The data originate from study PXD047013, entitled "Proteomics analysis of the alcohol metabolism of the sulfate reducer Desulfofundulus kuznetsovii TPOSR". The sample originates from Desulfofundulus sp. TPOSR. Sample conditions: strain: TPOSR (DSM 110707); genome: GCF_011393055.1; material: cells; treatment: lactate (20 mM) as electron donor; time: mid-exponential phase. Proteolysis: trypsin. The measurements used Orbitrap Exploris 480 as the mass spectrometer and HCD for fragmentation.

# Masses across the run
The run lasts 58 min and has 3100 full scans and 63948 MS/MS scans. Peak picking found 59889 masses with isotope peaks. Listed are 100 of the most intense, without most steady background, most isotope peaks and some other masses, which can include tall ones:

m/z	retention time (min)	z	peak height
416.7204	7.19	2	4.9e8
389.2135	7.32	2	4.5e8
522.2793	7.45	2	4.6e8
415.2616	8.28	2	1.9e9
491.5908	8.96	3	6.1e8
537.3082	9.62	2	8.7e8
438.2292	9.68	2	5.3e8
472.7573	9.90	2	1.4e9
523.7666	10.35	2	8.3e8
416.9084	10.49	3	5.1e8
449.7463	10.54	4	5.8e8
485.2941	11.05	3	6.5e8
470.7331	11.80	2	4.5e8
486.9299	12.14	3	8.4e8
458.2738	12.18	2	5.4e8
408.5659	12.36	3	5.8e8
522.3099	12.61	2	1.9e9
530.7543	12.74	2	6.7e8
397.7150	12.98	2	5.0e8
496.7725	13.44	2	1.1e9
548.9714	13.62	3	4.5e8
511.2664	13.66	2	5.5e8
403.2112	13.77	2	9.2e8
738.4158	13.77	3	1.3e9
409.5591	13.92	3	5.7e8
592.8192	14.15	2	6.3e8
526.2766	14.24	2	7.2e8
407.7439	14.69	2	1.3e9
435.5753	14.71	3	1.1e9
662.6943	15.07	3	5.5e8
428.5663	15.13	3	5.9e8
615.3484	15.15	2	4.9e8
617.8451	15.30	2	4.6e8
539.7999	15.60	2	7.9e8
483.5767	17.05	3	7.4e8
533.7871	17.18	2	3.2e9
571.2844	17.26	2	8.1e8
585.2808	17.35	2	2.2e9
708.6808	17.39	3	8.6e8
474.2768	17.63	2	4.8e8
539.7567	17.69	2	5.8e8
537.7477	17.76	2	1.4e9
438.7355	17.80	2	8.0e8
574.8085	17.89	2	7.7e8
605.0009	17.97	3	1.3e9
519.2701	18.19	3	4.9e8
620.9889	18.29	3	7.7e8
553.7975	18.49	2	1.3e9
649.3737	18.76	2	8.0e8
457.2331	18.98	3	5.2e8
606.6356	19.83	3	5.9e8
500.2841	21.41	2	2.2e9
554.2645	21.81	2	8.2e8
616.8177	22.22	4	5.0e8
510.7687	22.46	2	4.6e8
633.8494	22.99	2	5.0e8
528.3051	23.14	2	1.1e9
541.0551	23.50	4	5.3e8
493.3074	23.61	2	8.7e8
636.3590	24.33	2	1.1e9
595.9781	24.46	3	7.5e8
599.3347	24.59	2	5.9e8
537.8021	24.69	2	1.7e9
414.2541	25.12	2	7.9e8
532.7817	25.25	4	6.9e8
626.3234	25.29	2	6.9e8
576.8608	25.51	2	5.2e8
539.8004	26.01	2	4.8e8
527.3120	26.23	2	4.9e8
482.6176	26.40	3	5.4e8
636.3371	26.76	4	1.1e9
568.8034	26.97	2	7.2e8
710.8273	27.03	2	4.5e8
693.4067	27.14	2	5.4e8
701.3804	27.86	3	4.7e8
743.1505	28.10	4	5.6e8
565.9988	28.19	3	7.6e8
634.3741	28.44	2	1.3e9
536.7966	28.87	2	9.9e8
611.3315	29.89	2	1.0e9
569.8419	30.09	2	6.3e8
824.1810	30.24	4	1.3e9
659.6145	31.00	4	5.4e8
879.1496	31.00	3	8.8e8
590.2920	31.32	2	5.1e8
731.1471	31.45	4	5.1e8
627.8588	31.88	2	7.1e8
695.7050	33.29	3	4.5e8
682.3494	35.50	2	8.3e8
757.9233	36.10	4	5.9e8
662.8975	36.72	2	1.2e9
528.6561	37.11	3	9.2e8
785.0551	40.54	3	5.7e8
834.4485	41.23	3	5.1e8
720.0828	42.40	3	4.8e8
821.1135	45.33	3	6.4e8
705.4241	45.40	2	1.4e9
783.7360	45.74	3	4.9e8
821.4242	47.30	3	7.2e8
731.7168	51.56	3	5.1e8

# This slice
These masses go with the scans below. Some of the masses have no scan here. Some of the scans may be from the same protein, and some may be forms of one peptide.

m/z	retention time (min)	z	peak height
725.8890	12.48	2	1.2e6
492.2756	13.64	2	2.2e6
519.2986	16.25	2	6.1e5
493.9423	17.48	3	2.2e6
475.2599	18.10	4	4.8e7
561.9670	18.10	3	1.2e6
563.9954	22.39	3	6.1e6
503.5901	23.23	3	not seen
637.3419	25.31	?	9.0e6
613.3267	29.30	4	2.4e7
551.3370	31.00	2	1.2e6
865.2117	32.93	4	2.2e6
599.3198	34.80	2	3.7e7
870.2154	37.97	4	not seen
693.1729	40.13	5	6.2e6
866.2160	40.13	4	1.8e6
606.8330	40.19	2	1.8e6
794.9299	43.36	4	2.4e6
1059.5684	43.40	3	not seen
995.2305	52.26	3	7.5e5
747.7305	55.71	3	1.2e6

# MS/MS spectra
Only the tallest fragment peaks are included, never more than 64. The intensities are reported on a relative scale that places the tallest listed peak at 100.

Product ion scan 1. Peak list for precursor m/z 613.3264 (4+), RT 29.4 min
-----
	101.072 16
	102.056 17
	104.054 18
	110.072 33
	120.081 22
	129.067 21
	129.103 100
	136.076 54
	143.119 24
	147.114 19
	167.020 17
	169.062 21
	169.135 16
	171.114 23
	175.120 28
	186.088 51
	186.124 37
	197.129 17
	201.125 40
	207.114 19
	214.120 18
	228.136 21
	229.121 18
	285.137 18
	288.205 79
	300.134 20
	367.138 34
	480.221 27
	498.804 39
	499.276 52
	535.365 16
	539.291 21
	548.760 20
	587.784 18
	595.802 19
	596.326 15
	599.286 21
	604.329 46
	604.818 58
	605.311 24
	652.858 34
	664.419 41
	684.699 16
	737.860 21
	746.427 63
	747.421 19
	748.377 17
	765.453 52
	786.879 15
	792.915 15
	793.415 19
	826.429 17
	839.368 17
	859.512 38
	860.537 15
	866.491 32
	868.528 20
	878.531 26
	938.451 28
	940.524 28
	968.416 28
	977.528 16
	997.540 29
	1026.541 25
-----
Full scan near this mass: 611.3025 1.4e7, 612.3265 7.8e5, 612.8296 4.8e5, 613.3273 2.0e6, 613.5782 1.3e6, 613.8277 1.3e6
Candidate sequences:
* GQNVVGYKHYPDDVLTEFIKK (90%)
Assigned peaks:
-----
	101.072 16 Imm-Q
	102.056 17 Imm-E
	104.054 18 ?
	110.072 33 Imm-H
	120.081 22 Imm-F
	129.067 21 ?
	129.103 100 y1-H2O
	136.076 54 Imm-Y
	143.119 24 ?
	147.114 19 y1
	167.020 17 ?
	169.062 21 b2-NH3
	169.135 16 ?
	171.114 23 ?
	175.120 28 ?
	186.088 51 b2
	186.124 37 ?
	197.129 17 ?
	201.125 40 ?
	207.114 19 ?
	214.120 18 ?
	228.136 21 ?
	229.121 18 ?
	285.137 18 ?
	288.205 79 ?
	300.134 20 b3
	367.138 34 ?
	480.221 27 ?
	498.804 39 ?
	499.276 52 ?
	535.365 16 y4
	539.291 21 ?
	548.760 20 ?
	587.784 18 ?
	595.802 19 ?
	596.326 15 ?
	599.286 21 ?
	604.329 46 y10^2+
	604.818 58 ?
	605.311 24 ?
	652.858 34 y11^2+
	664.419 41 ?
	684.699 16 y17^3+
	737.860 21 ?
	746.427 63 ?
	747.421 19 ?
	748.377 17 ?
	765.453 52 y6
	786.879 15 b14^2+
	792.915 15 ?
	793.415 19 ?
	826.429 17 ?
	839.368 17 ?
	859.512 38 ?
	860.537 15 y7-H2O
	866.491 32 ?
	868.528 20 ?
	878.531 26 y7
	938.451 28 ?
	940.524 28 ?
	968.416 28 ?
	977.528 16 ?
	997.540 29 ?
	1026.541 25 y17^2+
-----

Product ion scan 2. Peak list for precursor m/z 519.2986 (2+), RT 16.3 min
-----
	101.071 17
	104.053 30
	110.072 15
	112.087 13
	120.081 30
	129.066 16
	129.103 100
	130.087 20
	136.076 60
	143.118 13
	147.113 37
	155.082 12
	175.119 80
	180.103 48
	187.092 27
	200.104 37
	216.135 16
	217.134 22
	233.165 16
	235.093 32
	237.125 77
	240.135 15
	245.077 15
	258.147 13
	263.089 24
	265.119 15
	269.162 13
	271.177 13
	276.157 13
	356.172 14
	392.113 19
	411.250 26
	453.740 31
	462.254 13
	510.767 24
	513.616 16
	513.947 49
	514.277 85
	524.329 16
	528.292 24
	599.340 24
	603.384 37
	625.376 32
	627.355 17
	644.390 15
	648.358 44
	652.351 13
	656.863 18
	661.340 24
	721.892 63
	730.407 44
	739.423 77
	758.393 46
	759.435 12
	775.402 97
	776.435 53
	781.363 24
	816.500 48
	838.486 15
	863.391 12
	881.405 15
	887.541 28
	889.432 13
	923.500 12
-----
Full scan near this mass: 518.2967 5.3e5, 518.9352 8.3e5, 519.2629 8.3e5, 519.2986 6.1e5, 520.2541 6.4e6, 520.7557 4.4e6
Candidate sequences:
* AGAVNTIVHR (99%)
Assigned peaks:
-----
	101.071 17 a2
	104.053 30 ?
	110.072 15 Imm-H
	112.087 13 Imm-R-NH3
	120.081 30 ?
	129.066 16 b2
	129.103 100 ?
	130.087 20 ?
	136.076 60 ?
	143.118 13 ?
	147.113 37 ?
	155.082 12 ?
	175.119 80 y1
	180.103 48 ?
	187.092 27 ?
	200.104 37 b3
	216.135 16 ?
	217.134 22 ?
	233.165 16 ?
	235.093 32 ?
	237.125 77 ?
	240.135 15 ?
	245.077 15 ?
	258.147 13 ?
	263.089 24 ?
	265.119 15 ?
	269.162 13 ?
	271.177 13 ?
	276.157 13 ?
	356.172 14 ?
	392.113 19 ?
	411.250 26 y3
	453.740 31 ?
	462.254 13 ?
	510.767 24 ?
	513.616 16 ?
	513.947 49 ?
	514.277 85 ?
	524.329 16 y4
	528.292 24 ?
	599.340 24 ?
	603.384 37 ?
	625.376 32 y5
	627.355 17 b7
	644.390 15 ?
	648.358 44 ?
	652.351 13 ?
	656.863 18 ?
	661.340 24 ?
	721.892 63 ?
	730.407 44 ?
	739.423 77 y6
	758.393 46 ?
	759.435 12 ?
	775.402 97 ?
	776.435 53 ?
	781.363 24 ?
	816.500 48 ?
	838.486 15 y7
	863.391 12 ?
	881.405 15 ?
	887.541 28 ?
	889.432 13 ?
	923.500 12 ?
-----

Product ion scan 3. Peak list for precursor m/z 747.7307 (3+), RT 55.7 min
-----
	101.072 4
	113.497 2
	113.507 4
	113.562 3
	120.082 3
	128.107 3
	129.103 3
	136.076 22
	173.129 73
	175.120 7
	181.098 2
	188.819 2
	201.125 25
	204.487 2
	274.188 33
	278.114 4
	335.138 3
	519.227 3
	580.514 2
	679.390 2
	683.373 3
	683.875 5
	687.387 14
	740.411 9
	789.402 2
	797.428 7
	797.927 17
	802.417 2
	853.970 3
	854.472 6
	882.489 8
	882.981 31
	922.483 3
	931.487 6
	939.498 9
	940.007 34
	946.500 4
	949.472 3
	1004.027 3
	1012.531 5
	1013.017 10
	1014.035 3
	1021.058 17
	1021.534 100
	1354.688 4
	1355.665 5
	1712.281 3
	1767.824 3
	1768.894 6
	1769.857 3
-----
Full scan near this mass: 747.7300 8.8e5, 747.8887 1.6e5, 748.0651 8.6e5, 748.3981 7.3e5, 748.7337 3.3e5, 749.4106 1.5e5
Candidate sequences:
* TVYNGLDIFRIFDALNDVR (99%)
Assigned peaks:
-----
	101.072 4 ?
	113.497 2 ?
	113.507 4 ?
	113.562 3 ?
	120.082 3 Imm-F
	128.107 3 ?
	129.103 3 ?
	136.076 22 Imm-Y
	173.129 73 a2
	175.120 7 y1
	181.098 2 ?
	188.819 2 ?
	201.125 25 b2
	204.487 2 ?
	274.188 33 y2
	278.114 4 int. YN
	335.138 3 int. YNG
	519.227 3 ?
	580.514 2 ?
	679.390 2 ?
	683.373 3 y11^2+
	683.875 5 y11^2+ isotope
	687.387 14 y6
	740.411 9 ?
	789.402 2 ?
	797.428 7 y13^2+
	797.927 17 ?
	802.417 2 y7
	853.970 3 y14^2+
	854.472 6 ?
	882.489 8 y15^2+
	882.981 31 ?
	922.483 3 ?
	931.487 6 y8-H2O
	939.498 9 y16^2+
	940.007 34 ?
	946.500 4 ?
	949.472 3 y8
	1004.027 3 ?
	1012.531 5 y17-NH3^2+
	1013.017 10 ?
	1014.035 3 ?
	1021.058 17 ?
	1021.534 100 ?
	1354.688 4 ?
	1355.665 5 ?
	1712.281 3 ?
	1767.824 3 ?
	1768.894 6 ?
	1769.857 3 ?
-----

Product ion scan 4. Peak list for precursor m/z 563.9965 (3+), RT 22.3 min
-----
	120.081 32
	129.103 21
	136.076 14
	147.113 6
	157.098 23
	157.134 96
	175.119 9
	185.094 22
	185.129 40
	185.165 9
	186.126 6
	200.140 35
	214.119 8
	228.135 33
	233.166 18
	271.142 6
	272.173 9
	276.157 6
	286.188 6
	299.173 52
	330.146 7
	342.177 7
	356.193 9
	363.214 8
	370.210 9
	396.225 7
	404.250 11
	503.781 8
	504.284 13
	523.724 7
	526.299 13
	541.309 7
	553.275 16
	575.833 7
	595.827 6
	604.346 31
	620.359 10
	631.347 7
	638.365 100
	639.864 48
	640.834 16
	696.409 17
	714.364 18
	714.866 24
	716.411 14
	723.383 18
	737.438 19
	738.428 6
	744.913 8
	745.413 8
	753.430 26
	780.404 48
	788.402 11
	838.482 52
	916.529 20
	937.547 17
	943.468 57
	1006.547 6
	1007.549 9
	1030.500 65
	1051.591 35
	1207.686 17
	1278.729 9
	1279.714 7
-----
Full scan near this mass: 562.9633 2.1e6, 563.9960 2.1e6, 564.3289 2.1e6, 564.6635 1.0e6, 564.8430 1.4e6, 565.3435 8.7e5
Candidate sequences:
* ALNLAGVNVTVPHKEK (99%)
Assigned peaks:
-----
	120.081 32 ?
	129.103 21 y1-H2O
	136.076 14 ?
	147.113 6 y1
	157.098 23 int. GV
	157.134 96 a2
	175.119 9 ?
	185.094 22 ?
	185.129 40 b2
	185.165 9 ?
	186.126 6 int. VN-CO
	200.140 35 int. LN-CO
	214.119 8 int. VN
	228.135 33 int. LN
	233.166 18 ?
	271.142 6 int. GVN
	272.173 9 ?
	276.157 6 y2
	286.188 6 ?
	299.173 52 b3
	330.146 7 ?
	342.177 7 int. AGVN
	356.193 9 int. NLAG
	363.214 8 int. PHK
	370.210 9 int. GVNV
	396.225 7 ?
	404.250 11 y3
	503.781 8 ?
	504.284 13 ?
	523.724 7 ?
	526.299 13 y9^2+
	541.309 7 y4
	553.275 16 ?
	575.833 7 y10^2+
	595.827 6 y11-NH3^2+
	604.346 31 y11^2+
	620.359 10 y5-H2O
	631.347 7 y12-NH3^2+
	638.365 100 y5
	639.864 48 y12^2+
	640.834 16 ?
	696.409 17 y13^2+
	714.364 18 ?
	714.866 24 ?
	716.411 14 ?
	723.383 18 ?
	737.438 19 y6
	738.428 6 ?
	744.913 8 y14-NH3^2+
	745.413 8 y14-NH3^2+ isotope
	753.430 26 b8
	780.404 48 ?
	788.402 11 ?
	838.482 52 y7
	916.529 20 ?
	937.547 17 y8
	943.468 57 ?
	1006.547 6 ?
	1007.549 9 ?
	1030.500 65 ?
	1051.591 35 y9
	1207.686 17 y11
	1278.729 9 y12
	1279.714 7 ?
-----

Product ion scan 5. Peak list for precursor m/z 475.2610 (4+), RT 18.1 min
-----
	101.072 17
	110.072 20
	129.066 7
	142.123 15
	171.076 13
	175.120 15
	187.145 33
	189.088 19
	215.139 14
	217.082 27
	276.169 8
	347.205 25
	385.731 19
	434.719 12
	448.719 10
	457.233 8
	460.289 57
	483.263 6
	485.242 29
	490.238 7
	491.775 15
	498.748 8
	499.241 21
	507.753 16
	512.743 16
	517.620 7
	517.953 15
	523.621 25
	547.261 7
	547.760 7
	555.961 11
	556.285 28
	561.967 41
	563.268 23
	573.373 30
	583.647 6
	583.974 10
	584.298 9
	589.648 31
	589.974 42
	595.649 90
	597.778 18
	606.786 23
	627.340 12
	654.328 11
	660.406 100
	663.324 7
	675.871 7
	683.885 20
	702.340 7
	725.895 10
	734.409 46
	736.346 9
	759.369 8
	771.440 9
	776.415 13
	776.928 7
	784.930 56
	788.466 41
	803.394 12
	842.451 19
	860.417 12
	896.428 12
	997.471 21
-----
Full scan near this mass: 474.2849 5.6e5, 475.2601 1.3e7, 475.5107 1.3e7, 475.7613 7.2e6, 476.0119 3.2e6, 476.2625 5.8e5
Candidate sequences:
* ITDTTLRDGHQSLLATR (99%)
Assigned peaks:
-----
	101.072 17 Imm-Q
	110.072 20 Imm-H
	129.066 7 ?
	142.123 15 ?
	171.076 13 ?
	175.120 15 y1
	187.145 33 a2
	189.088 19 int. TD-CO
	215.139 14 b2
	217.082 27 int. TD
	276.169 8 y2
	347.205 25 y3
	385.731 19 y7-H2O^2+
	434.719 12 ?
	448.719 10 ?
	457.233 8 ?
	460.289 57 y4
	483.263 6 y9-NH3^2+
	485.242 29 ?
	490.238 7 ?
	491.775 15 y9^2+
	498.748 8 ?
	499.241 21 ?
	507.753 16 ?
	512.743 16 ?
	517.620 7 ?
	517.953 15 ?
	523.621 25 y14^3+
	547.261 7 b10-NH3^2+
	547.760 7 b10-NH3^2+ isotope
	555.961 11 ?
	556.285 28 ?
	561.967 41 y15^3+
	563.268 23 ?
	573.373 30 y5
	583.647 6 ?
	583.974 10 ?
	584.298 9 ?
	589.648 31 ?
	589.974 42 ?
	595.649 90 y16^3+
	597.778 18 ?
	606.786 23 ?
	627.340 12 y11^2+
	654.328 11 b12-H2O^2+
	660.406 100 y6
	663.324 7 b12^2+
	675.871 7 ?
	683.885 20 y12^2+
	702.340 7 ?
	725.895 10 y13-NH3^2+
	734.409 46 y13^2+
	736.346 9 ?
	759.369 8 ?
	771.440 9 y7-NH3
	776.415 13 b14^2+
	776.928 7 ?
	784.930 56 y14^2+
	788.466 41 y7
	803.394 12 ?
	842.451 19 y15^2+
	860.417 12 ?
	896.428 12 ?
	997.471 21 ?
-----

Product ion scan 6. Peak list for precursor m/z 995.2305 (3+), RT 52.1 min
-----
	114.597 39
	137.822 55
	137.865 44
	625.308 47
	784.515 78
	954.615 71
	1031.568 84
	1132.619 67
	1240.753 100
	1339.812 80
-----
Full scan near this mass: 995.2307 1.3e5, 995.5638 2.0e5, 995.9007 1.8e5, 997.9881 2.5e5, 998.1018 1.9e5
Candidate sequences:
* KEFGYPPLVTPSSQIVGTQAVLNVLLGR (90%)
Assigned peaks:
-----
	114.597 39 ?
	137.822 55 ?
	137.865 44 ?
	625.308 47 b5
	784.515 78 y7
	954.615 71 y9
	1031.568 84 b9
	1132.619 67 b10
	1240.753 100 y12
	1339.812 80 y13
-----

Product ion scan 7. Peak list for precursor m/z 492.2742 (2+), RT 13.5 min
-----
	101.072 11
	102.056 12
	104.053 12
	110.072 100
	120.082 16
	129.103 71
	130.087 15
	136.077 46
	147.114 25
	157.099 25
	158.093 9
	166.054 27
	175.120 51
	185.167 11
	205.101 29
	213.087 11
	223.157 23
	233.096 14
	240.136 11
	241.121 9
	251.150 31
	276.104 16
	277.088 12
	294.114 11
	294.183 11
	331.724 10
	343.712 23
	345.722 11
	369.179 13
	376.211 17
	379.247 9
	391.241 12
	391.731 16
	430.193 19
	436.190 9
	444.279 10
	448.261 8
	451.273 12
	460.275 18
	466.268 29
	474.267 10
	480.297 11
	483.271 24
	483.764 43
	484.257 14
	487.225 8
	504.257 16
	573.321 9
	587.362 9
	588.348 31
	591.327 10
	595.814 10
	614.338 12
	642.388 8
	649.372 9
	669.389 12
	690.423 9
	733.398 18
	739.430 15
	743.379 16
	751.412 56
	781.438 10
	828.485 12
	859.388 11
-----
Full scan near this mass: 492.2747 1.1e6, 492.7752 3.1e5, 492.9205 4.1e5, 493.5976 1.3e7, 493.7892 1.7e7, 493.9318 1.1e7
Candidate sequences:
* HLKTPLQM(+15.99) (98%)
Assigned peaks:
-----
	101.072 11 Imm-Q
	102.056 12 y1-CH4SO
	104.053 12 Imm-M
	110.072 100 Imm-H
	120.082 16 ?
	129.103 71 ?
	130.087 15 ?
	136.077 46 ?
	147.114 25 ?
	157.099 25 ?
	158.093 9 ?
	166.054 27 y1
	175.120 51 ?
	185.167 11 ?
	205.101 29 ?
	213.087 11 ?
	223.157 23 a2
	233.096 14 ?
	240.136 11 ?
	241.121 9 ?
	251.150 31 b2
	276.104 16 y2-H2O
	277.088 12 y2-NH3
	294.114 11 y2
	294.183 11 ?
	331.724 10 ?
	343.712 23 ?
	345.722 11 b6^2+
	369.179 13 ?
	376.211 17 ?
	379.247 9 b3
	391.241 12 ?
	391.731 16 ?
	430.193 19 ?
	436.190 9 ?
	444.279 10 ?
	448.261 8 ?
	451.273 12 ?
	460.275 18 precursor-CH4SO^2+
	466.268 29 ?
	474.267 10 ?
	480.297 11 b4
	483.271 24 precursor-H2O^2+
	483.764 43 precursor-NH3^2+
	484.257 14 ?
	487.225 8 y4-NH3
	504.257 16 y4
	573.321 9 ?
	587.362 9 ?
	588.348 31 ?
	591.327 10 ?
	595.814 10 ?
	614.338 12 ?
	642.388 8 ?
	649.372 9 ?
	669.389 12 ?
	690.423 9 b6
	733.398 18 y6
	739.430 15 ?
	743.379 16 ?
	751.412 56 ?
	781.438 10 ?
	828.485 12 y7-H2O
	859.388 11 ?
-----

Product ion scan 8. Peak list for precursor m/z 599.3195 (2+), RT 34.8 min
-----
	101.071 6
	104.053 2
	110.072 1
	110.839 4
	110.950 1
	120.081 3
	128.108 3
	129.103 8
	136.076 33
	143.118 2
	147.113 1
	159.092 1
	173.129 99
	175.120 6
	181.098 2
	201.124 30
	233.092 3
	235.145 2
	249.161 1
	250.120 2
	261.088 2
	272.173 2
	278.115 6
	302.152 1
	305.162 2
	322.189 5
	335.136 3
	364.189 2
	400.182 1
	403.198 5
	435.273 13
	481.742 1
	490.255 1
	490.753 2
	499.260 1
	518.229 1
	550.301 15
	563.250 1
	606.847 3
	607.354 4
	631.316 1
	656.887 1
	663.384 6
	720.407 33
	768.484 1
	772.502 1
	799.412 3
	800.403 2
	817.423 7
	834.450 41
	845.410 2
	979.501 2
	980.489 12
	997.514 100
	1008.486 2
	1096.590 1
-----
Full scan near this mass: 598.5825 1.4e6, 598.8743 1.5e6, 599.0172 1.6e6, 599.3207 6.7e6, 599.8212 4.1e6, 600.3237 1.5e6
Candidate sequences:
* TVYNGLDIFR (99%)
Assigned peaks:
-----
	101.071 6 ?
	104.053 2 ?
	110.072 1 ?
	110.839 4 ?
	110.950 1 ?
	120.081 3 Imm-F
	128.108 3 ?
	129.103 8 ?
	136.076 33 Imm-Y
	143.118 2 ?
	147.113 1 ?
	159.092 1 ?
	173.129 99 a2
	175.120 6 y1
	181.098 2 ?
	201.124 30 b2
	233.092 3 ?
	235.145 2 ?
	249.161 1 ?
	250.120 2 int. YN-CO
	261.088 2 ?
	272.173 2 ?
	278.115 6 int. YN
	302.152 1 ?
	305.162 2 y2-NH3
	322.189 5 y2
	335.136 3 int. YNG
	364.189 2 b3
	400.182 1 int. NGLD
	403.198 5 ?
	435.273 13 y3
	481.742 1 ?
	490.255 1 y8-H2O^2+
	490.753 2 y8-NH3^2+
	499.260 1 y8^2+
	518.229 1 b5-NH3
	550.301 15 y4
	563.250 1 ?
	606.847 3 ?
	607.354 4 ?
	631.316 1 b6-NH3
	656.887 1 ?
	663.384 6 y5
	720.407 33 y6
	768.484 1 ?
	772.502 1 ?
	799.412 3 ?
	800.403 2 ?
	817.423 7 y7-NH3
	834.450 41 y7
	845.410 2 ?
	979.501 2 y8-H2O
	980.489 12 y8-NH3
	997.514 100 y8
	1008.486 2 ?
	1096.590 1 y9
-----

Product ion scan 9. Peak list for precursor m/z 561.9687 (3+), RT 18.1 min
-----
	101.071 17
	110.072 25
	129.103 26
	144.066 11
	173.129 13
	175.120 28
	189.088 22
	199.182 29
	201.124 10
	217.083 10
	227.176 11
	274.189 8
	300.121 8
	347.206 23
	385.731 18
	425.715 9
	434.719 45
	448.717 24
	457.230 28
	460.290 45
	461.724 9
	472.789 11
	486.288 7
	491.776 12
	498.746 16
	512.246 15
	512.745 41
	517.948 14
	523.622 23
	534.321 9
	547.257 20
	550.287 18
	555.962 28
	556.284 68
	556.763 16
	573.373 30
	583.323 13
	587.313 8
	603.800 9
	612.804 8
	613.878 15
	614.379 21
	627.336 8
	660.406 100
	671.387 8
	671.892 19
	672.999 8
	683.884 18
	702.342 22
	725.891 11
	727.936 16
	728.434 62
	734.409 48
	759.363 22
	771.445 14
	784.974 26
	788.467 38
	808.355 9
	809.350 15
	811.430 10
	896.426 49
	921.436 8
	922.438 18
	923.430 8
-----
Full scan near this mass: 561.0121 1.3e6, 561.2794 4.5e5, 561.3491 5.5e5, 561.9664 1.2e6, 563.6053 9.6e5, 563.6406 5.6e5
Against scan 5, the neutral mass is about 214.13 Da lighter. The two peak together, so the shorter may have broken off the longer in the ion source. The peaks in common include that scan's y5, y6, y7, y9^2+, y11^2+, y12^2+, y13^2+ and y14^3+.
Candidate sequences:
* DTTLRDGHQSLLATR (99%)
Assigned peaks:
-----
	101.071 17 Imm-Q
	110.072 25 Imm-H
	129.103 26 ?
	144.066 11 ?
	173.129 13 int. SL-CO
	175.120 28 y1
	189.088 22 a2
	199.182 29 int. LL-CO
	201.124 10 int. SL
	217.083 10 b2
	227.176 11 int. LL
	274.189 8 ?
	300.121 8 b3-H2O
	347.206 23 y3
	385.731 18 y7-H2O^2+
	425.715 9 ?
	434.719 45 ?
	448.717 24 b8^2+
	457.230 28 ?
	460.290 45 y4
	461.724 9 ?
	472.789 11 ?
	486.288 7 ?
	491.776 12 y9^2+
	498.746 16 ?
	512.246 15 ?
	512.745 41 b9^2+
	517.948 14 ?
	523.622 23 y14^3+
	534.321 9 ?
	547.257 20 b10-H2O^2+
	550.287 18 ?
	555.962 28 precursor-H2O^3+
	556.284 68 precursor-NH3^3+
	556.763 16 ?
	573.373 30 y5
	583.323 13 ?
	587.313 8 b5
	603.800 9 b11-H2O^2+
	612.804 8 b11^2+
	613.878 15 ?
	614.379 21 ?
	627.336 8 y11^2+
	660.406 100 y6
	671.387 8 ?
	671.892 19 ?
	672.999 8 ?
	683.884 18 y12^2+
	702.342 22 b6
	725.891 11 y13-NH3^2+
	727.936 16 ?
	728.434 62 ?
	734.409 48 y13^2+
	759.363 22 b7
	771.445 14 y7-NH3
	784.974 26 ?
	788.467 38 y7
	808.355 9 ?
	809.350 15 ?
	811.430 10 ?
	896.426 49 b8
	921.436 8 ?
	922.438 18 ?
	923.430 8 ?
-----

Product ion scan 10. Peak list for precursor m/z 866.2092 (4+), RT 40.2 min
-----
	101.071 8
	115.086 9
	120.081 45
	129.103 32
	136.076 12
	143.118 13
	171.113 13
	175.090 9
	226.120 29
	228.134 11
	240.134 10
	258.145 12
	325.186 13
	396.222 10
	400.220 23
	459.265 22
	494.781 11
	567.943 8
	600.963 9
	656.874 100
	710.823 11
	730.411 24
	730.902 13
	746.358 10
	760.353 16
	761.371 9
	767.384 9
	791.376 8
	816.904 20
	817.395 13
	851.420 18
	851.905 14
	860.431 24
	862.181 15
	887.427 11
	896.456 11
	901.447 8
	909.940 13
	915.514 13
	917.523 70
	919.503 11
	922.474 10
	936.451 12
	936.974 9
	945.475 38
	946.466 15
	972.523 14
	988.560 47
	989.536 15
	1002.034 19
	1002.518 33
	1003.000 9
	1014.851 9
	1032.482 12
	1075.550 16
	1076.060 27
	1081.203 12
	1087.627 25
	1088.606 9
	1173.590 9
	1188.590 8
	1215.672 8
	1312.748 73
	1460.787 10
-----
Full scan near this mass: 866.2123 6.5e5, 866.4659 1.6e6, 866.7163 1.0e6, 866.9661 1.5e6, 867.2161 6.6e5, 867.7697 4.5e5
Candidate sequences:
* KEAAPYMQKEEDVISVALFPQVAPQFLKER (50%)
* KEAAPYMQKEEDVLSVALFPQVAPQFLKER (50%)
These differ only by I and L, which have the same mass.
Assigned peaks, taking the likeliest candidate:
-----
	101.071 8 Imm-Q
	115.086 9 ?
	120.081 45 Imm-F
	129.103 32 ?
	136.076 12 Imm-Y
	143.118 13 int. VA-CO
	171.113 13 int. VA
	175.090 9 ?
	226.120 29 int. PQ
	228.134 11 int. QV
	240.134 10 b2-H2O
	258.145 12 b2
	325.186 13 int. PQV
	396.222 10 int. PQVA
	400.220 23 b4
	459.265 22 y7^2+
	494.781 11 y8^2+
	567.943 8 ?
	600.963 9 ?
	656.874 100 y11^2+
	710.823 11 b12^2+
	730.411 24 y12^2+
	730.902 13 ?
	746.358 10 ?
	760.353 16 b13^2+
	761.371 9 ?
	767.384 9 ?
	791.376 8 b7
	816.904 20 b14^2+
	817.395 13 ?
	851.420 18 b15-H2O^2+
	851.905 14 b15-NH3^2+
	860.431 24 b15^2+
	862.181 15 ?
	887.427 11 ?
	896.456 11 ?
	901.447 8 b16-NH3^2+
	909.940 13 b16^2+
	915.514 13 y16^2+
	917.523 70 y7
	919.503 11 ?
	922.474 10 ?
	936.451 12 b17-H2O^2+
	936.974 9 b17-NH3^2+
	945.475 38 b17^2+
	946.466 15 ?
	972.523 14 ?
	988.560 47 y8
	989.536 15 ?
	1002.034 19 ?
	1002.518 33 ?
	1003.000 9 ?
	1014.851 9 ?
	1032.482 12 ?
	1075.550 16 b19^2+
	1076.060 27 b19^2+ isotope
	1081.203 12 ?
	1087.627 25 y9
	1088.606 9 ?
	1173.590 9 ?
	1188.590 8 ?
	1215.672 8 y10
	1312.748 73 y11
	1460.787 10 ?
-----

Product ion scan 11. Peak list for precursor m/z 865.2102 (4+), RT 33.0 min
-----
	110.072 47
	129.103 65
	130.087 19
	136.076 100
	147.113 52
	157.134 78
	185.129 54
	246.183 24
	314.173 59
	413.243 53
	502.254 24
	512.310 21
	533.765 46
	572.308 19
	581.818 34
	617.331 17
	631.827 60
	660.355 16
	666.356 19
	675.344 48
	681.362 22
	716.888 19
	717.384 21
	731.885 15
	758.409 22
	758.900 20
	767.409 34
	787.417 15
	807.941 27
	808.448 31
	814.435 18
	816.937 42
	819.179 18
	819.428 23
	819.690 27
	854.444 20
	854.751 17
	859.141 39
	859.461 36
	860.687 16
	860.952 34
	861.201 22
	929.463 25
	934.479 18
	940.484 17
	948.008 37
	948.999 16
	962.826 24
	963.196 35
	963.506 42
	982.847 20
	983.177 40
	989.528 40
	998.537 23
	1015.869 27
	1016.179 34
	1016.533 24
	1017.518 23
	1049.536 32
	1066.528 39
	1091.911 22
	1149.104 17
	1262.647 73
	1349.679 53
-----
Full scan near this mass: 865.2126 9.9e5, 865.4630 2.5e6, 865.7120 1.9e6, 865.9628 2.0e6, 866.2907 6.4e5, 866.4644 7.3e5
Candidate sequences:
* AIEVVKQEGAHAQATVVYTISPVHDLEYYVK (99%)
Assigned peaks:
-----
	110.072 47 Imm-H
	129.103 65 y1-H2O
	130.087 19 y1-NH3
	136.076 100 Imm-Y
	147.113 52 y1
	157.134 78 a2
	185.129 54 b2
	246.183 24 y2
	314.173 59 b3
	413.243 53 b4
	502.254 24 ?
	512.310 21 b5
	533.765 46 y8^2+
	572.308 19 y4
	581.818 34 b11^2+
	617.331 17 b12^2+
	631.827 60 y10^2+
	660.355 16 ?
	666.356 19 ?
	675.344 48 y11^2+
	681.362 22 b13^2+
	716.888 19 b14^2+
	717.384 21 b14^2+ isotope
	731.885 15 y12^2+
	758.409 22 b15-H2O^2+
	758.900 20 b15-NH3^2+
	767.409 34 b15^2+
	787.417 15 ?
	807.941 27 b16-H2O^2+
	808.448 31 b16-H2O^2+ isotope
	814.435 18 y6
	816.937 42 b16^2+
	819.179 18 y29^4+
	819.428 23 y29^4+ isotope
	819.690 27 ?
	854.444 20 y23^3+
	854.751 17 ?
	859.141 39 ?
	859.461 36 ?
	860.687 16 ?
	860.952 34 precursor-NH3^4+
	861.201 22 precursor-NH3^4+ isotope
	929.463 25 y7
	934.479 18 ?
	940.484 17 ?
	948.008 37 b18^2+
	948.999 16 ?
	962.826 24 b27^3+
	963.196 35 ?
	963.506 42 ?
	982.847 20 y26^3+
	983.177 40 y26^3+ isotope
	989.528 40 b19-H2O^2+
	998.537 23 b19^2+
	1015.869 27 y27^3+
	1016.179 34 ?
	1016.533 24 ?
	1017.518 23 ?
	1049.536 32 ?
	1066.528 39 y8
	1091.911 22 y29^3+
	1149.104 17 ?
	1262.647 73 y10
	1349.679 53 y11
-----

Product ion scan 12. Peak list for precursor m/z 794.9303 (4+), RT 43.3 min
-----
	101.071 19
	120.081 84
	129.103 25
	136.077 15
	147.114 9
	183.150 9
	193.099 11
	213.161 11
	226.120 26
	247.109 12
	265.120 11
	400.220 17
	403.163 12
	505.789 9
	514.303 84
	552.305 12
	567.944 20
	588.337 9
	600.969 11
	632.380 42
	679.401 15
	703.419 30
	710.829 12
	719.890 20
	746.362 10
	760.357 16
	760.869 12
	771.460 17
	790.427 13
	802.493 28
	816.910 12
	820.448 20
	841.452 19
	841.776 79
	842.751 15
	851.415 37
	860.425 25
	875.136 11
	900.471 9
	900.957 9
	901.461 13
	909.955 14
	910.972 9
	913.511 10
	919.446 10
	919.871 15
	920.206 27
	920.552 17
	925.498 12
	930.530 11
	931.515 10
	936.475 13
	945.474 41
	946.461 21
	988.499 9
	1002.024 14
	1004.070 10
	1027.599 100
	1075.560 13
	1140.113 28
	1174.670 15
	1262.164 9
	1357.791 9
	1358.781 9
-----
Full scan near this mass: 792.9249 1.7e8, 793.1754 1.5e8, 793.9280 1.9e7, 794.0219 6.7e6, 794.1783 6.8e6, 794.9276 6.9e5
Candidate sequences:
* KEAAPYMQKEEDVISVALFPQVAPQFLK (50%)
* KEAAPYMQKEEDVLSVALFPQVAPQFLK (50%)
These differ only by I and L, which have the same mass.
Assigned peaks, taking the likeliest candidate:
-----
	101.071 19 Imm-Q
	120.081 84 Imm-F
	129.103 25 y1-H2O
	136.077 15 Imm-Y
	147.114 9 y1
	183.150 9 ?
	193.099 11 ?
	213.161 11 int. VI
	226.120 26 int. PQ
	247.109 12 ?
	265.120 11 ?
	400.220 17 b4
	403.163 12 ?
	505.789 9 y9-NH3^2+
	514.303 84 y9^2+
	552.305 12 ?
	567.944 20 ?
	588.337 9 ?
	600.969 11 ?
	632.380 42 y5
	679.401 15 ?
	703.419 30 y6
	710.829 12 b12^2+
	719.890 20 ?
	746.362 10 ?
	760.357 16 b13^2+
	760.869 12 ?
	771.460 17 ?
	790.427 13 precursor-H2O^4+
	802.493 28 y7
	816.910 12 b14^2+
	820.448 20 ?
	841.452 19 ?
	841.776 79 ?
	842.751 15 ?
	851.415 37 b15-H2O^2+
	860.425 25 b15^2+
	875.136 11 ?
	900.471 9 ?
	900.957 9 b16-H2O^2+
	901.461 13 b16-H2O^2+ isotope
	909.955 14 b16^2+
	910.972 9 ?
	913.511 10 y8-NH3
	919.446 10 b8
	919.871 15 ?
	920.206 27 ?
	920.552 17 ?
	925.498 12 ?
	930.530 11 ?
	931.515 10 ?
	936.475 13 b17-H2O^2+
	945.474 41 b17^2+
	946.461 21 ?
	988.499 9 ?
	1002.024 14 b18^2+
	1004.070 10 ?
	1027.599 100 y9
	1075.560 13 b19^2+
	1140.113 28 ?
	1174.670 15 y10
	1262.164 9 ?
	1357.791 9 ?
	1358.781 9 y12
-----

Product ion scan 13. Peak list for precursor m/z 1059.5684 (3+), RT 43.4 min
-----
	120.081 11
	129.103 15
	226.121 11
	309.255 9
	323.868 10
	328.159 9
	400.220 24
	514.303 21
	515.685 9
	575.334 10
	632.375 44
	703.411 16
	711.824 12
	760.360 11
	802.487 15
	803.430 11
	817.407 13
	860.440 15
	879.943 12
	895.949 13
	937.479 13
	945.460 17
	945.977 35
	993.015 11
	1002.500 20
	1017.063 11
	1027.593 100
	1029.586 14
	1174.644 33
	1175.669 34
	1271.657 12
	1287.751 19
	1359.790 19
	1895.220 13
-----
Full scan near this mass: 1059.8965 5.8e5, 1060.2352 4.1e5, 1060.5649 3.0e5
Candidate sequences:
* KEAAPYMQKEEDVISVALFPQVAPQFLK (45%)
* KEAAPYMQKEEDVLSVALFPQVAPQFLK (45%)
These differ only by I and L, which have the same mass.
Assigned peaks, taking the likeliest candidate:
-----
	120.081 11 Imm-F
	129.103 15 y1-H2O
	226.121 11 int. PQ
	309.255 9 ?
	323.868 10 ?
	328.159 9 ?
	400.220 24 b4
	514.303 21 y9^2+
	515.685 9 ?
	575.334 10 ?
	632.375 44 y5
	703.411 16 y6
	711.824 12 ?
	760.360 11 b13^2+
	802.487 15 y7
	803.430 11 ?
	817.407 13 ?
	860.440 15 ?
	879.943 12 ?
	895.949 13 ?
	937.479 13 ?
	945.460 17 b17^2+
	945.977 35 ?
	993.015 11 b18-H2O^2+
	1002.500 20 ?
	1017.063 11 ?
	1027.593 100 y9
	1029.586 14 ?
	1174.644 33 y10
	1175.669 34 ?
	1271.657 12 ?
	1287.751 19 y11
	1359.790 19 ?
	1895.220 13 ?
-----

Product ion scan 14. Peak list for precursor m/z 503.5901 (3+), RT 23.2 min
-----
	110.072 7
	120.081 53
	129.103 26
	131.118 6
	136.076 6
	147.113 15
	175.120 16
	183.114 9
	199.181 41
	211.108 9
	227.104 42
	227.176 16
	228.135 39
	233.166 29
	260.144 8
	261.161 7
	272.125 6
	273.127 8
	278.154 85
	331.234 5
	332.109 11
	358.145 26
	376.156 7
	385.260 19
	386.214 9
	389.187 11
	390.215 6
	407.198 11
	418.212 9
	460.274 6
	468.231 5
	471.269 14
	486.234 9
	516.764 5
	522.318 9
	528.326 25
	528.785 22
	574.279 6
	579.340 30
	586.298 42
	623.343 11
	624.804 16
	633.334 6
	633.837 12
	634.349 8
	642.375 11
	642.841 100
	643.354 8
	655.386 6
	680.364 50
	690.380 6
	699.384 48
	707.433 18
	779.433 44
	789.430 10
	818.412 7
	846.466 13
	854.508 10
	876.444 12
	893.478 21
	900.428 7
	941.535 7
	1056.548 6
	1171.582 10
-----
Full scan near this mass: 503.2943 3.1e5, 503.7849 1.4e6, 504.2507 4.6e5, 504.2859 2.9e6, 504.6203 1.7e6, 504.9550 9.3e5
Candidate sequences:
* FLTDDAGFNPAGKR (99%)
Assigned peaks:
-----
	110.072 7 ?
	120.081 53 Imm-F
	129.103 26 ?
	131.118 6 ?
	136.076 6 ?
	147.113 15 ?
	175.120 16 y1
	183.114 9 ?
	199.181 41 ?
	211.108 9 ?
	227.104 42 ?
	227.176 16 ?
	228.135 39 ?
	233.166 29 a2
	260.144 8 ?
	261.161 7 b2
	272.125 6 ?
	273.127 8 ?
	278.154 85 ?
	331.234 5 ?
	332.109 11 ?
	358.145 26 ?
	376.156 7 ?
	385.260 19 ?
	386.214 9 ?
	389.187 11 ?
	390.215 6 ?
	407.198 11 ?
	418.212 9 ?
	460.274 6 ?
	468.231 5 ?
	471.269 14 ?
	486.234 9 ?
	516.764 5 y10^2+
	522.318 9 ?
	528.326 25 y5
	528.785 22 ?
	574.279 6 y11^2+
	579.340 30 ?
	586.298 42 ?
	623.343 11 ?
	624.804 16 y12^2+
	633.334 6 ?
	633.837 12 ?
	634.349 8 ?
	642.375 11 y6
	642.841 100 ?
	643.354 8 ?
	655.386 6 ?
	680.364 50 ?
	690.380 6 ?
	699.384 48 ?
	707.433 18 ?
	779.433 44 ?
	789.430 10 y7
	818.412 7 ?
	846.466 13 y8
	854.508 10 ?
	876.444 12 ?
	893.478 21 ?
	900.428 7 ?
	941.535 7 ?
	1056.548 6 ?
	1171.582 10 ?
-----
Probable co-eluting peptide: ILLDDSFKGHPLR, charge 3, m/z 504.29; its peaks: 227.176 b2, 385.260 y3, 522.318 y4, 579.340 y5, 707.433 y6, 854.508 y7, 941.535 y8, 1171.582 y10

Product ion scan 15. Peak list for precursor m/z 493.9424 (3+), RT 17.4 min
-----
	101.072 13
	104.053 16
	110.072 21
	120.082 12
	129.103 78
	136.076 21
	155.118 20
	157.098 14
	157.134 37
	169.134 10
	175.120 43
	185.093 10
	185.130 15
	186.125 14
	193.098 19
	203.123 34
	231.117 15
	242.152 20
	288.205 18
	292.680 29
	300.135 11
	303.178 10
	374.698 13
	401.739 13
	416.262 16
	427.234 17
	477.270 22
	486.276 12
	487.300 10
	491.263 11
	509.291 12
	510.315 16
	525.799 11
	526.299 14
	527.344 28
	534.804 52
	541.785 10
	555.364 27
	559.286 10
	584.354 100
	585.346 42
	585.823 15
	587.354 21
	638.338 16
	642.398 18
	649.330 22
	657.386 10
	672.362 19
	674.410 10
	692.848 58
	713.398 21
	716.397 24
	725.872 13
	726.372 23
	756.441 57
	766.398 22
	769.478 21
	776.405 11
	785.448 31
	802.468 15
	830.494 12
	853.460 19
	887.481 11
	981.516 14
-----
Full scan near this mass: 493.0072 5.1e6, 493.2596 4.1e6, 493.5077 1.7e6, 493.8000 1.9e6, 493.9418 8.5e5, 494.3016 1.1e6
Candidate sequences: not identified

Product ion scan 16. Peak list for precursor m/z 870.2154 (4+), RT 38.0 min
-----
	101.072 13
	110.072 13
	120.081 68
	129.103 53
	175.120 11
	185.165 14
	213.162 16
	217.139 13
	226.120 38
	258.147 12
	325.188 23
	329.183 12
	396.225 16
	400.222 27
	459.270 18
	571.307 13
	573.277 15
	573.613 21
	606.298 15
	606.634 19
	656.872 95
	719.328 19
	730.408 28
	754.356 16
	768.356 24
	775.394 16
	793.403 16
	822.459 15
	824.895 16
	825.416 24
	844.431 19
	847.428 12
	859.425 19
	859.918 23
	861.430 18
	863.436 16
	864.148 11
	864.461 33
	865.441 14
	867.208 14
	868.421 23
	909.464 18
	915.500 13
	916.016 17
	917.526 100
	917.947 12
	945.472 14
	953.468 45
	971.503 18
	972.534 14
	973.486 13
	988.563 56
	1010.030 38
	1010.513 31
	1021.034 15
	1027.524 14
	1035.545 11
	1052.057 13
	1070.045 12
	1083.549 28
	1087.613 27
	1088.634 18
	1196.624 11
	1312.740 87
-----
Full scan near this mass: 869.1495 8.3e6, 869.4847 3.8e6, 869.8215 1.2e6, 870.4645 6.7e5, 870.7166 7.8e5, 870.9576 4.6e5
Candidate sequences:
* KEAAPYM(+15.99)QKEEDVISVALFPQVAPQFLKER (45%)
* KEAAPYM(+15.99)QKEEDVLSVALFPQVAPQFLKER (45%)
These differ only by I and L, which have the same mass.
Assigned peaks, taking the likeliest candidate:
-----
	101.072 13 Imm-Q
	110.072 13 ?
	120.081 68 Imm-F
	129.103 53 ?
	175.120 11 y1
	185.165 14 int. VI-CO
	213.162 16 int. VI
	217.139 13 ?
	226.120 38 int. PQ
	258.147 12 b2
	325.188 23 int. PQV
	329.183 12 b3
	396.225 16 int. PQVA
	400.222 27 b4
	459.270 18 y7^2+
	571.307 13 ?
	573.277 15 ?
	573.613 21 ?
	606.298 15 ?
	606.634 19 ?
	656.872 95 y11^2+
	719.328 19 ?
	730.408 28 y12^2+
	754.356 16 ?
	768.356 24 b13^2+
	775.394 16 ?
	793.403 16 ?
	822.459 15 y14^2+
	824.895 16 b14^2+
	825.416 24 ?
	844.431 19 ?
	847.428 12 ?
	859.425 19 b15-H2O^2+
	859.918 23 b15-NH3^2+
	861.430 18 ?
	863.436 16 ?
	864.148 11 ?
	864.461 33 ?
	865.441 14 ?
	867.208 14 ?
	868.421 23 b15^2+
	909.464 18 ?
	915.500 13 y16^2+
	916.016 17 ?
	917.526 100 y7
	917.947 12 b16^2+
	945.472 14 ?
	953.468 45 b17^2+
	971.503 18 ?
	972.534 14 ?
	973.486 13 ?
	988.563 56 y8
	1010.030 38 ?
	1010.513 31 ?
	1021.034 15 ?
	1027.524 14 ?
	1035.545 11 ?
	1052.057 13 ?
	1070.045 12 ?
	1083.549 28 b19^2+
	1087.613 27 y9
	1088.634 18 ?
	1196.624 11 ?
	1312.740 87 y11
-----

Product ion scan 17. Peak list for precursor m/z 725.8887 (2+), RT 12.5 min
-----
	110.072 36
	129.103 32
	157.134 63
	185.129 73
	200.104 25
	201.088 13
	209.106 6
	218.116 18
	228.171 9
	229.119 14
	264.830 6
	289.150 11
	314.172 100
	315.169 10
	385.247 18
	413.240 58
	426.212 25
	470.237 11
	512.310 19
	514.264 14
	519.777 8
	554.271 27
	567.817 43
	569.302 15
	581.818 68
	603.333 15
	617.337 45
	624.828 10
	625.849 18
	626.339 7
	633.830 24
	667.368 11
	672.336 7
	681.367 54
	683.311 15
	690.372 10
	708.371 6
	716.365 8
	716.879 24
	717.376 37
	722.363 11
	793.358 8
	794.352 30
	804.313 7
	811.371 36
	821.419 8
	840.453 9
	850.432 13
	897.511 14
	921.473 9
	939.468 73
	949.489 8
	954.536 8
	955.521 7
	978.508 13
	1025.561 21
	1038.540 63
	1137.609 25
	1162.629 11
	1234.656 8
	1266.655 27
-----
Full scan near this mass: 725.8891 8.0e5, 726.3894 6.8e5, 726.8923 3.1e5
Compared with scan 11, the neutral mass is about 2007.05 Da lighter. The peaks in common include that scan's b2, b3, b4, b5, b11^2+, b12^2+ and b13^2+.
Candidate sequences:
* AIEVVKQEGAHAQA (99%)
Assigned peaks:
-----
	110.072 36 Imm-H
	129.103 32 ?
	157.134 63 a2
	185.129 73 b2
	200.104 25 y2-H2O
	201.088 13 y2-NH3
	209.106 6 int. AH
	218.116 18 y2
	228.171 9 int. VK
	229.119 14 int. EV
	264.830 6 ?
	289.150 11 y3
	314.172 100 b3
	315.169 10 ?
	385.247 18 a4
	413.240 58 b4
	426.212 25 y4
	470.237 11 y9^2+
	512.310 19 b5
	514.264 14 ?
	519.777 8 y10^2+
	554.271 27 y6
	567.817 43 ?
	569.302 15 y11^2+
	581.818 68 b11^2+
	603.333 15 ?
	617.337 45 b12^2+
	624.828 10 y12-H2O^2+
	625.849 18 ?
	626.339 7 ?
	633.830 24 y12^2+
	667.368 11 ?
	672.336 7 ?
	681.367 54 b13^2+
	683.311 15 y7
	690.372 10 y13^2+
	708.371 6 ?
	716.365 8 ?
	716.879 24 precursor-H2O^2+
	717.376 37 precursor-NH3^2+
	722.363 11 ?
	793.358 8 y8-H2O
	794.352 30 y8-NH3
	804.313 7 ?
	811.371 36 y8
	821.419 8 ?
	840.453 9 ?
	850.432 13 ?
	897.511 14 b8
	921.473 9 ?
	939.468 73 y9
	949.489 8 ?
	954.536 8 b9
	955.521 7 ?
	978.508 13 ?
	1025.561 21 b10
	1038.540 63 y10
	1137.609 25 y11
	1162.629 11 b11
	1234.656 8 ?
	1266.655 27 y12
-----

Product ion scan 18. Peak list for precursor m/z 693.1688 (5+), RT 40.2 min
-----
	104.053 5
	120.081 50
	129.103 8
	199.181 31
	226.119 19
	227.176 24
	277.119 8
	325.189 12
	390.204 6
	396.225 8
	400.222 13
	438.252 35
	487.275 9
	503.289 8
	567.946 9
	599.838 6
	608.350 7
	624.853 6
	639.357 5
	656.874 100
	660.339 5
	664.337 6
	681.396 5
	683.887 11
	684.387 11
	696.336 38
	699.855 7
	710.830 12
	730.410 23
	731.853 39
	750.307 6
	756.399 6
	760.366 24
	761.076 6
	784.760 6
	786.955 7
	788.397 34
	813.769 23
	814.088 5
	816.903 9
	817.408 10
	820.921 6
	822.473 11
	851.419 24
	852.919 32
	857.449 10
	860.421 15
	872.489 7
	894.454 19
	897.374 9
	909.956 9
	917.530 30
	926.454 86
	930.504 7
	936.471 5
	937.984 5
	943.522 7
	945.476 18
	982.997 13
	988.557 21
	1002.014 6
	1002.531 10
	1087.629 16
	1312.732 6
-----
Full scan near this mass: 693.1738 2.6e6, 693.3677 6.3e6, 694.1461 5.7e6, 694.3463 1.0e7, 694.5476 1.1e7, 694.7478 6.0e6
Candidate sequences:
* KEAAPYMQKEEDVISVALFPQVAPQFLKER (45%)
* KEAAPYMQKEEDVLSVALFPQVAPQFLKER (45%)
These differ only by I and L, which have the same mass.
Assigned peaks, taking the likeliest candidate:
-----
	104.053 5 Imm-M
	120.081 50 Imm-F
	129.103 8 ?
	199.181 31 ?
	226.119 19 int. PQ
	227.176 24 ?
	277.119 8 ?
	325.189 12 int. PQV
	390.204 6 ?
	396.225 8 int. PQVA
	400.222 13 b4
	438.252 35 y11^3+
	487.275 9 y12^3+
	503.289 8 ?
	567.946 9 ?
	599.838 6 y10-NH3^2+
	608.350 7 y10^2+
	624.853 6 ?
	639.357 5 ?
	656.874 100 y11^2+
	660.339 5 b6
	664.337 6 ?
	681.396 5 y18^3+
	683.887 11 ?
	684.387 11 ?
	696.336 38 ?
	699.855 7 ?
	710.830 12 b12^2+
	730.410 23 y12^2+
	731.853 39 ?
	750.307 6 ?
	756.399 6 ?
	760.366 24 b13^2+
	761.076 6 ?
	784.760 6 ?
	786.955 7 y13^2+
	788.397 34 ?
	813.769 23 ?
	814.088 5 ?
	816.903 9 b14^2+
	817.408 10 b14^2+ isotope
	820.921 6 ?
	822.473 11 y14^2+
	851.419 24 b15-H2O^2+
	852.919 32 ?
	857.449 10 ?
	860.421 15 b15^2+
	872.489 7 ?
	894.454 19 ?
	897.374 9 ?
	909.956 9 b16^2+
	917.530 30 y7
	926.454 86 ?
	930.504 7 ?
	936.471 5 b17-H2O^2+
	937.984 5 ?
	943.522 7 ?
	945.476 18 b17^2+
	982.997 13 ?
	988.557 21 y8
	1002.014 6 b18^2+
	1002.531 10 ?
	1087.629 16 y9
	1312.732 6 y11
-----

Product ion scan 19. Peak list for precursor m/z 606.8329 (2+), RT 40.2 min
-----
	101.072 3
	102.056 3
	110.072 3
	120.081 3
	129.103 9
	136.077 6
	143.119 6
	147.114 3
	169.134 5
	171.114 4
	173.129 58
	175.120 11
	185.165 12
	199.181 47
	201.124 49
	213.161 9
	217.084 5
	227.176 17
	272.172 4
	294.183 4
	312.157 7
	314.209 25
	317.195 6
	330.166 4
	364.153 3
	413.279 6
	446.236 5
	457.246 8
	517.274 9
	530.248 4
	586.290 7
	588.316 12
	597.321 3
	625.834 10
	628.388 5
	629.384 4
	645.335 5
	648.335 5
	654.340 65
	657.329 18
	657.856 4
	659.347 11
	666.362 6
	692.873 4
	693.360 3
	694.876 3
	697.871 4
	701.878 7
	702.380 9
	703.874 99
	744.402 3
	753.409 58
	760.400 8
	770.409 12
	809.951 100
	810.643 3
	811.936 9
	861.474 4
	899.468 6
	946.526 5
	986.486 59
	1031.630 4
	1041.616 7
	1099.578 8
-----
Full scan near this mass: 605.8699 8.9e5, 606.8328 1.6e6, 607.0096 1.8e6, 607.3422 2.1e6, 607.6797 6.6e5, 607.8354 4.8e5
Candidate sequences:
* LLSEIAEYFK (99%)
Assigned peaks:
-----
	101.072 3 ?
	102.056 3 Imm-E
	110.072 3 ?
	120.081 3 Imm-F
	129.103 9 y1-H2O
	136.077 6 Imm-Y
	143.119 6 ?
	147.114 3 y1
	169.134 5 ?
	171.114 4 ?
	173.129 58 ?
	175.120 11 ?
	185.165 12 ?
	199.181 47 a2
	201.124 49 ?
	213.161 9 ?
	217.084 5 ?
	227.176 17 b2
	272.172 4 ?
	294.183 4 y2
	312.157 7 int. LSE-H2O
	314.209 25 b3
	317.195 6 ?
	330.166 4 int. LSE
	364.153 3 int. AEY
	413.279 6 ?
	446.236 5 ?
	457.246 8 y3
	517.274 9 ?
	530.248 4 ?
	586.290 7 y4
	588.316 12 ?
	597.321 3 ?
	625.834 10 ?
	628.388 5 ?
	629.384 4 ?
	645.335 5 ?
	648.335 5 ?
	654.340 65 ?
	657.329 18 y5
	657.856 4 ?
	659.347 11 ?
	666.362 6 ?
	692.873 4 ?
	693.360 3 ?
	694.876 3 ?
	697.871 4 ?
	701.878 7 ?
	702.380 9 ?
	703.874 99 ?
	744.402 3 ?
	753.409 58 ?
	760.400 8 ?
	770.409 12 y6
	809.951 100 ?
	810.643 3 ?
	811.936 9 ?
	861.474 4 ?
	899.468 6 y7
	946.526 5 ?
	986.486 59 y8
	1031.630 4 ?
	1041.616 7 ?
	1099.578 8 y9
-----

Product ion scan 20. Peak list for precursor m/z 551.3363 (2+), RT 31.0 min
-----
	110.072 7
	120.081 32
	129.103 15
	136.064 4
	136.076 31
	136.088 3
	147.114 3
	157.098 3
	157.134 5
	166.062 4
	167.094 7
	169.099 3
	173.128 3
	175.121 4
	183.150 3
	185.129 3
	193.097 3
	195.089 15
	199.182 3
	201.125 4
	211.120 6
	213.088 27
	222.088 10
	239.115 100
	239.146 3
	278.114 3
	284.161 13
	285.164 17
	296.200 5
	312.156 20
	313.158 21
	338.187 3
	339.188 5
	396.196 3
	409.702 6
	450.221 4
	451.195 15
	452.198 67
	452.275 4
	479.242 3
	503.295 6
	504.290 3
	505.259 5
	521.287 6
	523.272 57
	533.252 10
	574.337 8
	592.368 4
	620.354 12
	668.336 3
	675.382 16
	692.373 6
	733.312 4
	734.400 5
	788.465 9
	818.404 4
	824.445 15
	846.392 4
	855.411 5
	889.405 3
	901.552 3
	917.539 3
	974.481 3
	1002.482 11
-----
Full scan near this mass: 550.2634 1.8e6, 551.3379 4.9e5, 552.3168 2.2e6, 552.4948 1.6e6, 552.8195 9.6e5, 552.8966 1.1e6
Candidate sequences: not identified

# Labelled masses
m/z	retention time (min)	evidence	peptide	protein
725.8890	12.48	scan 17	AIEVVKQEGAHAQA	Oxaloacetate decarboxylase, alpha subunit (A0A1M6BJ42)
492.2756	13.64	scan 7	HLKTPLQM(+15.99)	Oxaloacetate decarboxylase, alpha subunit (A0A1M6BJ42)
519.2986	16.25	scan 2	AGAVNTIVHR	aroE
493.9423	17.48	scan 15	no label	-
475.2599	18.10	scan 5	ITDTTLRDGHQSLLATR	Oxaloacetate decarboxylase, alpha subunit (A0A1M6BJ42)
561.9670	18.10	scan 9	DTTLRDGHQSLLATR	Oxaloacetate decarboxylase, alpha subunit (A0A1M6BJ42)
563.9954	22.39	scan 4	ALNLAGVNVTVPHKEK	aroE
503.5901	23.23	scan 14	FLTDDAGFNPAGKR	aroE
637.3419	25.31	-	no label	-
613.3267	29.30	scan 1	GQNVVGYKHYPDDVLTEFIKK	Oxaloacetate decarboxylase, alpha subunit (A0A1M6BJ42)
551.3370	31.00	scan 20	no label	-
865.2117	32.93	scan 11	AIEVVKQEGAHAQATVVYTISPVHDLEYYVK	Oxaloacetate decarboxylase, alpha subunit (A0A1M6BJ42)
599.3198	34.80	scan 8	TVYNGLDIFR	Oxaloacetate decarboxylase, alpha subunit (A0A1M6BJ42)
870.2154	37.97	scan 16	KEAAPYM(+15.99)QKEEDVISVALFPQVAPQFLKER (I or L uncertain)	Oxaloacetate decarboxylase, alpha subunit (A0A1M6BJ42)
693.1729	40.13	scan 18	KEAAPYMQKEEDVISVALFPQVAPQFLKER (I or L uncertain)	Oxaloacetate decarboxylase, alpha subunit (A0A1M6BJ42)
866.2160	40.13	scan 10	KEAAPYMQKEEDVISVALFPQVAPQFLKER (I or L uncertain)	Oxaloacetate decarboxylase, alpha subunit (A0A1M6BJ42)
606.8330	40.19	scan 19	LLSEIAEYFK	Oxaloacetate decarboxylase, alpha subunit (A0A1M6BJ42)
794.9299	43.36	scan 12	KEAAPYMQKEEDVISVALFPQVAPQFLK (I or L uncertain)	Oxaloacetate decarboxylase, alpha subunit (A0A1M6BJ42)
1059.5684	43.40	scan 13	KEAAPYMQKEEDVISVALFPQVAPQFLK (I or L uncertain)	Oxaloacetate decarboxylase, alpha subunit (A0A1M6BJ42)
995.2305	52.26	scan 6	KEFGYPPLVTPSSQIVGTQAVLNVLLGR	Oxaloacetate decarboxylase, alpha subunit (A0A1M6BJ42)
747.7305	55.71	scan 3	TVYNGLDIFRIFDALNDVR	Oxaloacetate decarboxylase, alpha subunit (A0A1M6BJ42)

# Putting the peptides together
- Scans 1, 3, 5, 6, 7, 8, 9, 10, 11, 12, 13, 16, 17, 18 and 19: 12 peptides of Oxaloacetate decarboxylase, alpha subunit (SAMN02745219_00413, A0A1M6BJ42, Desulfofundulus thermosubterraneus). These scans cover residues 9-25, 75-82, 86-125, 130-160, 264-273, 331-358 and 413-442 of its 463 residues.
- Scans 2, 4 and 14: 3 peptides of Shikimate dehydrogenase (NADP(+)) (aroE, A0A1M6GF23, Desulfofundulus thermosubterraneus). These scans cover residues 60-75, 90-99 and 116-129 of its 318 residues.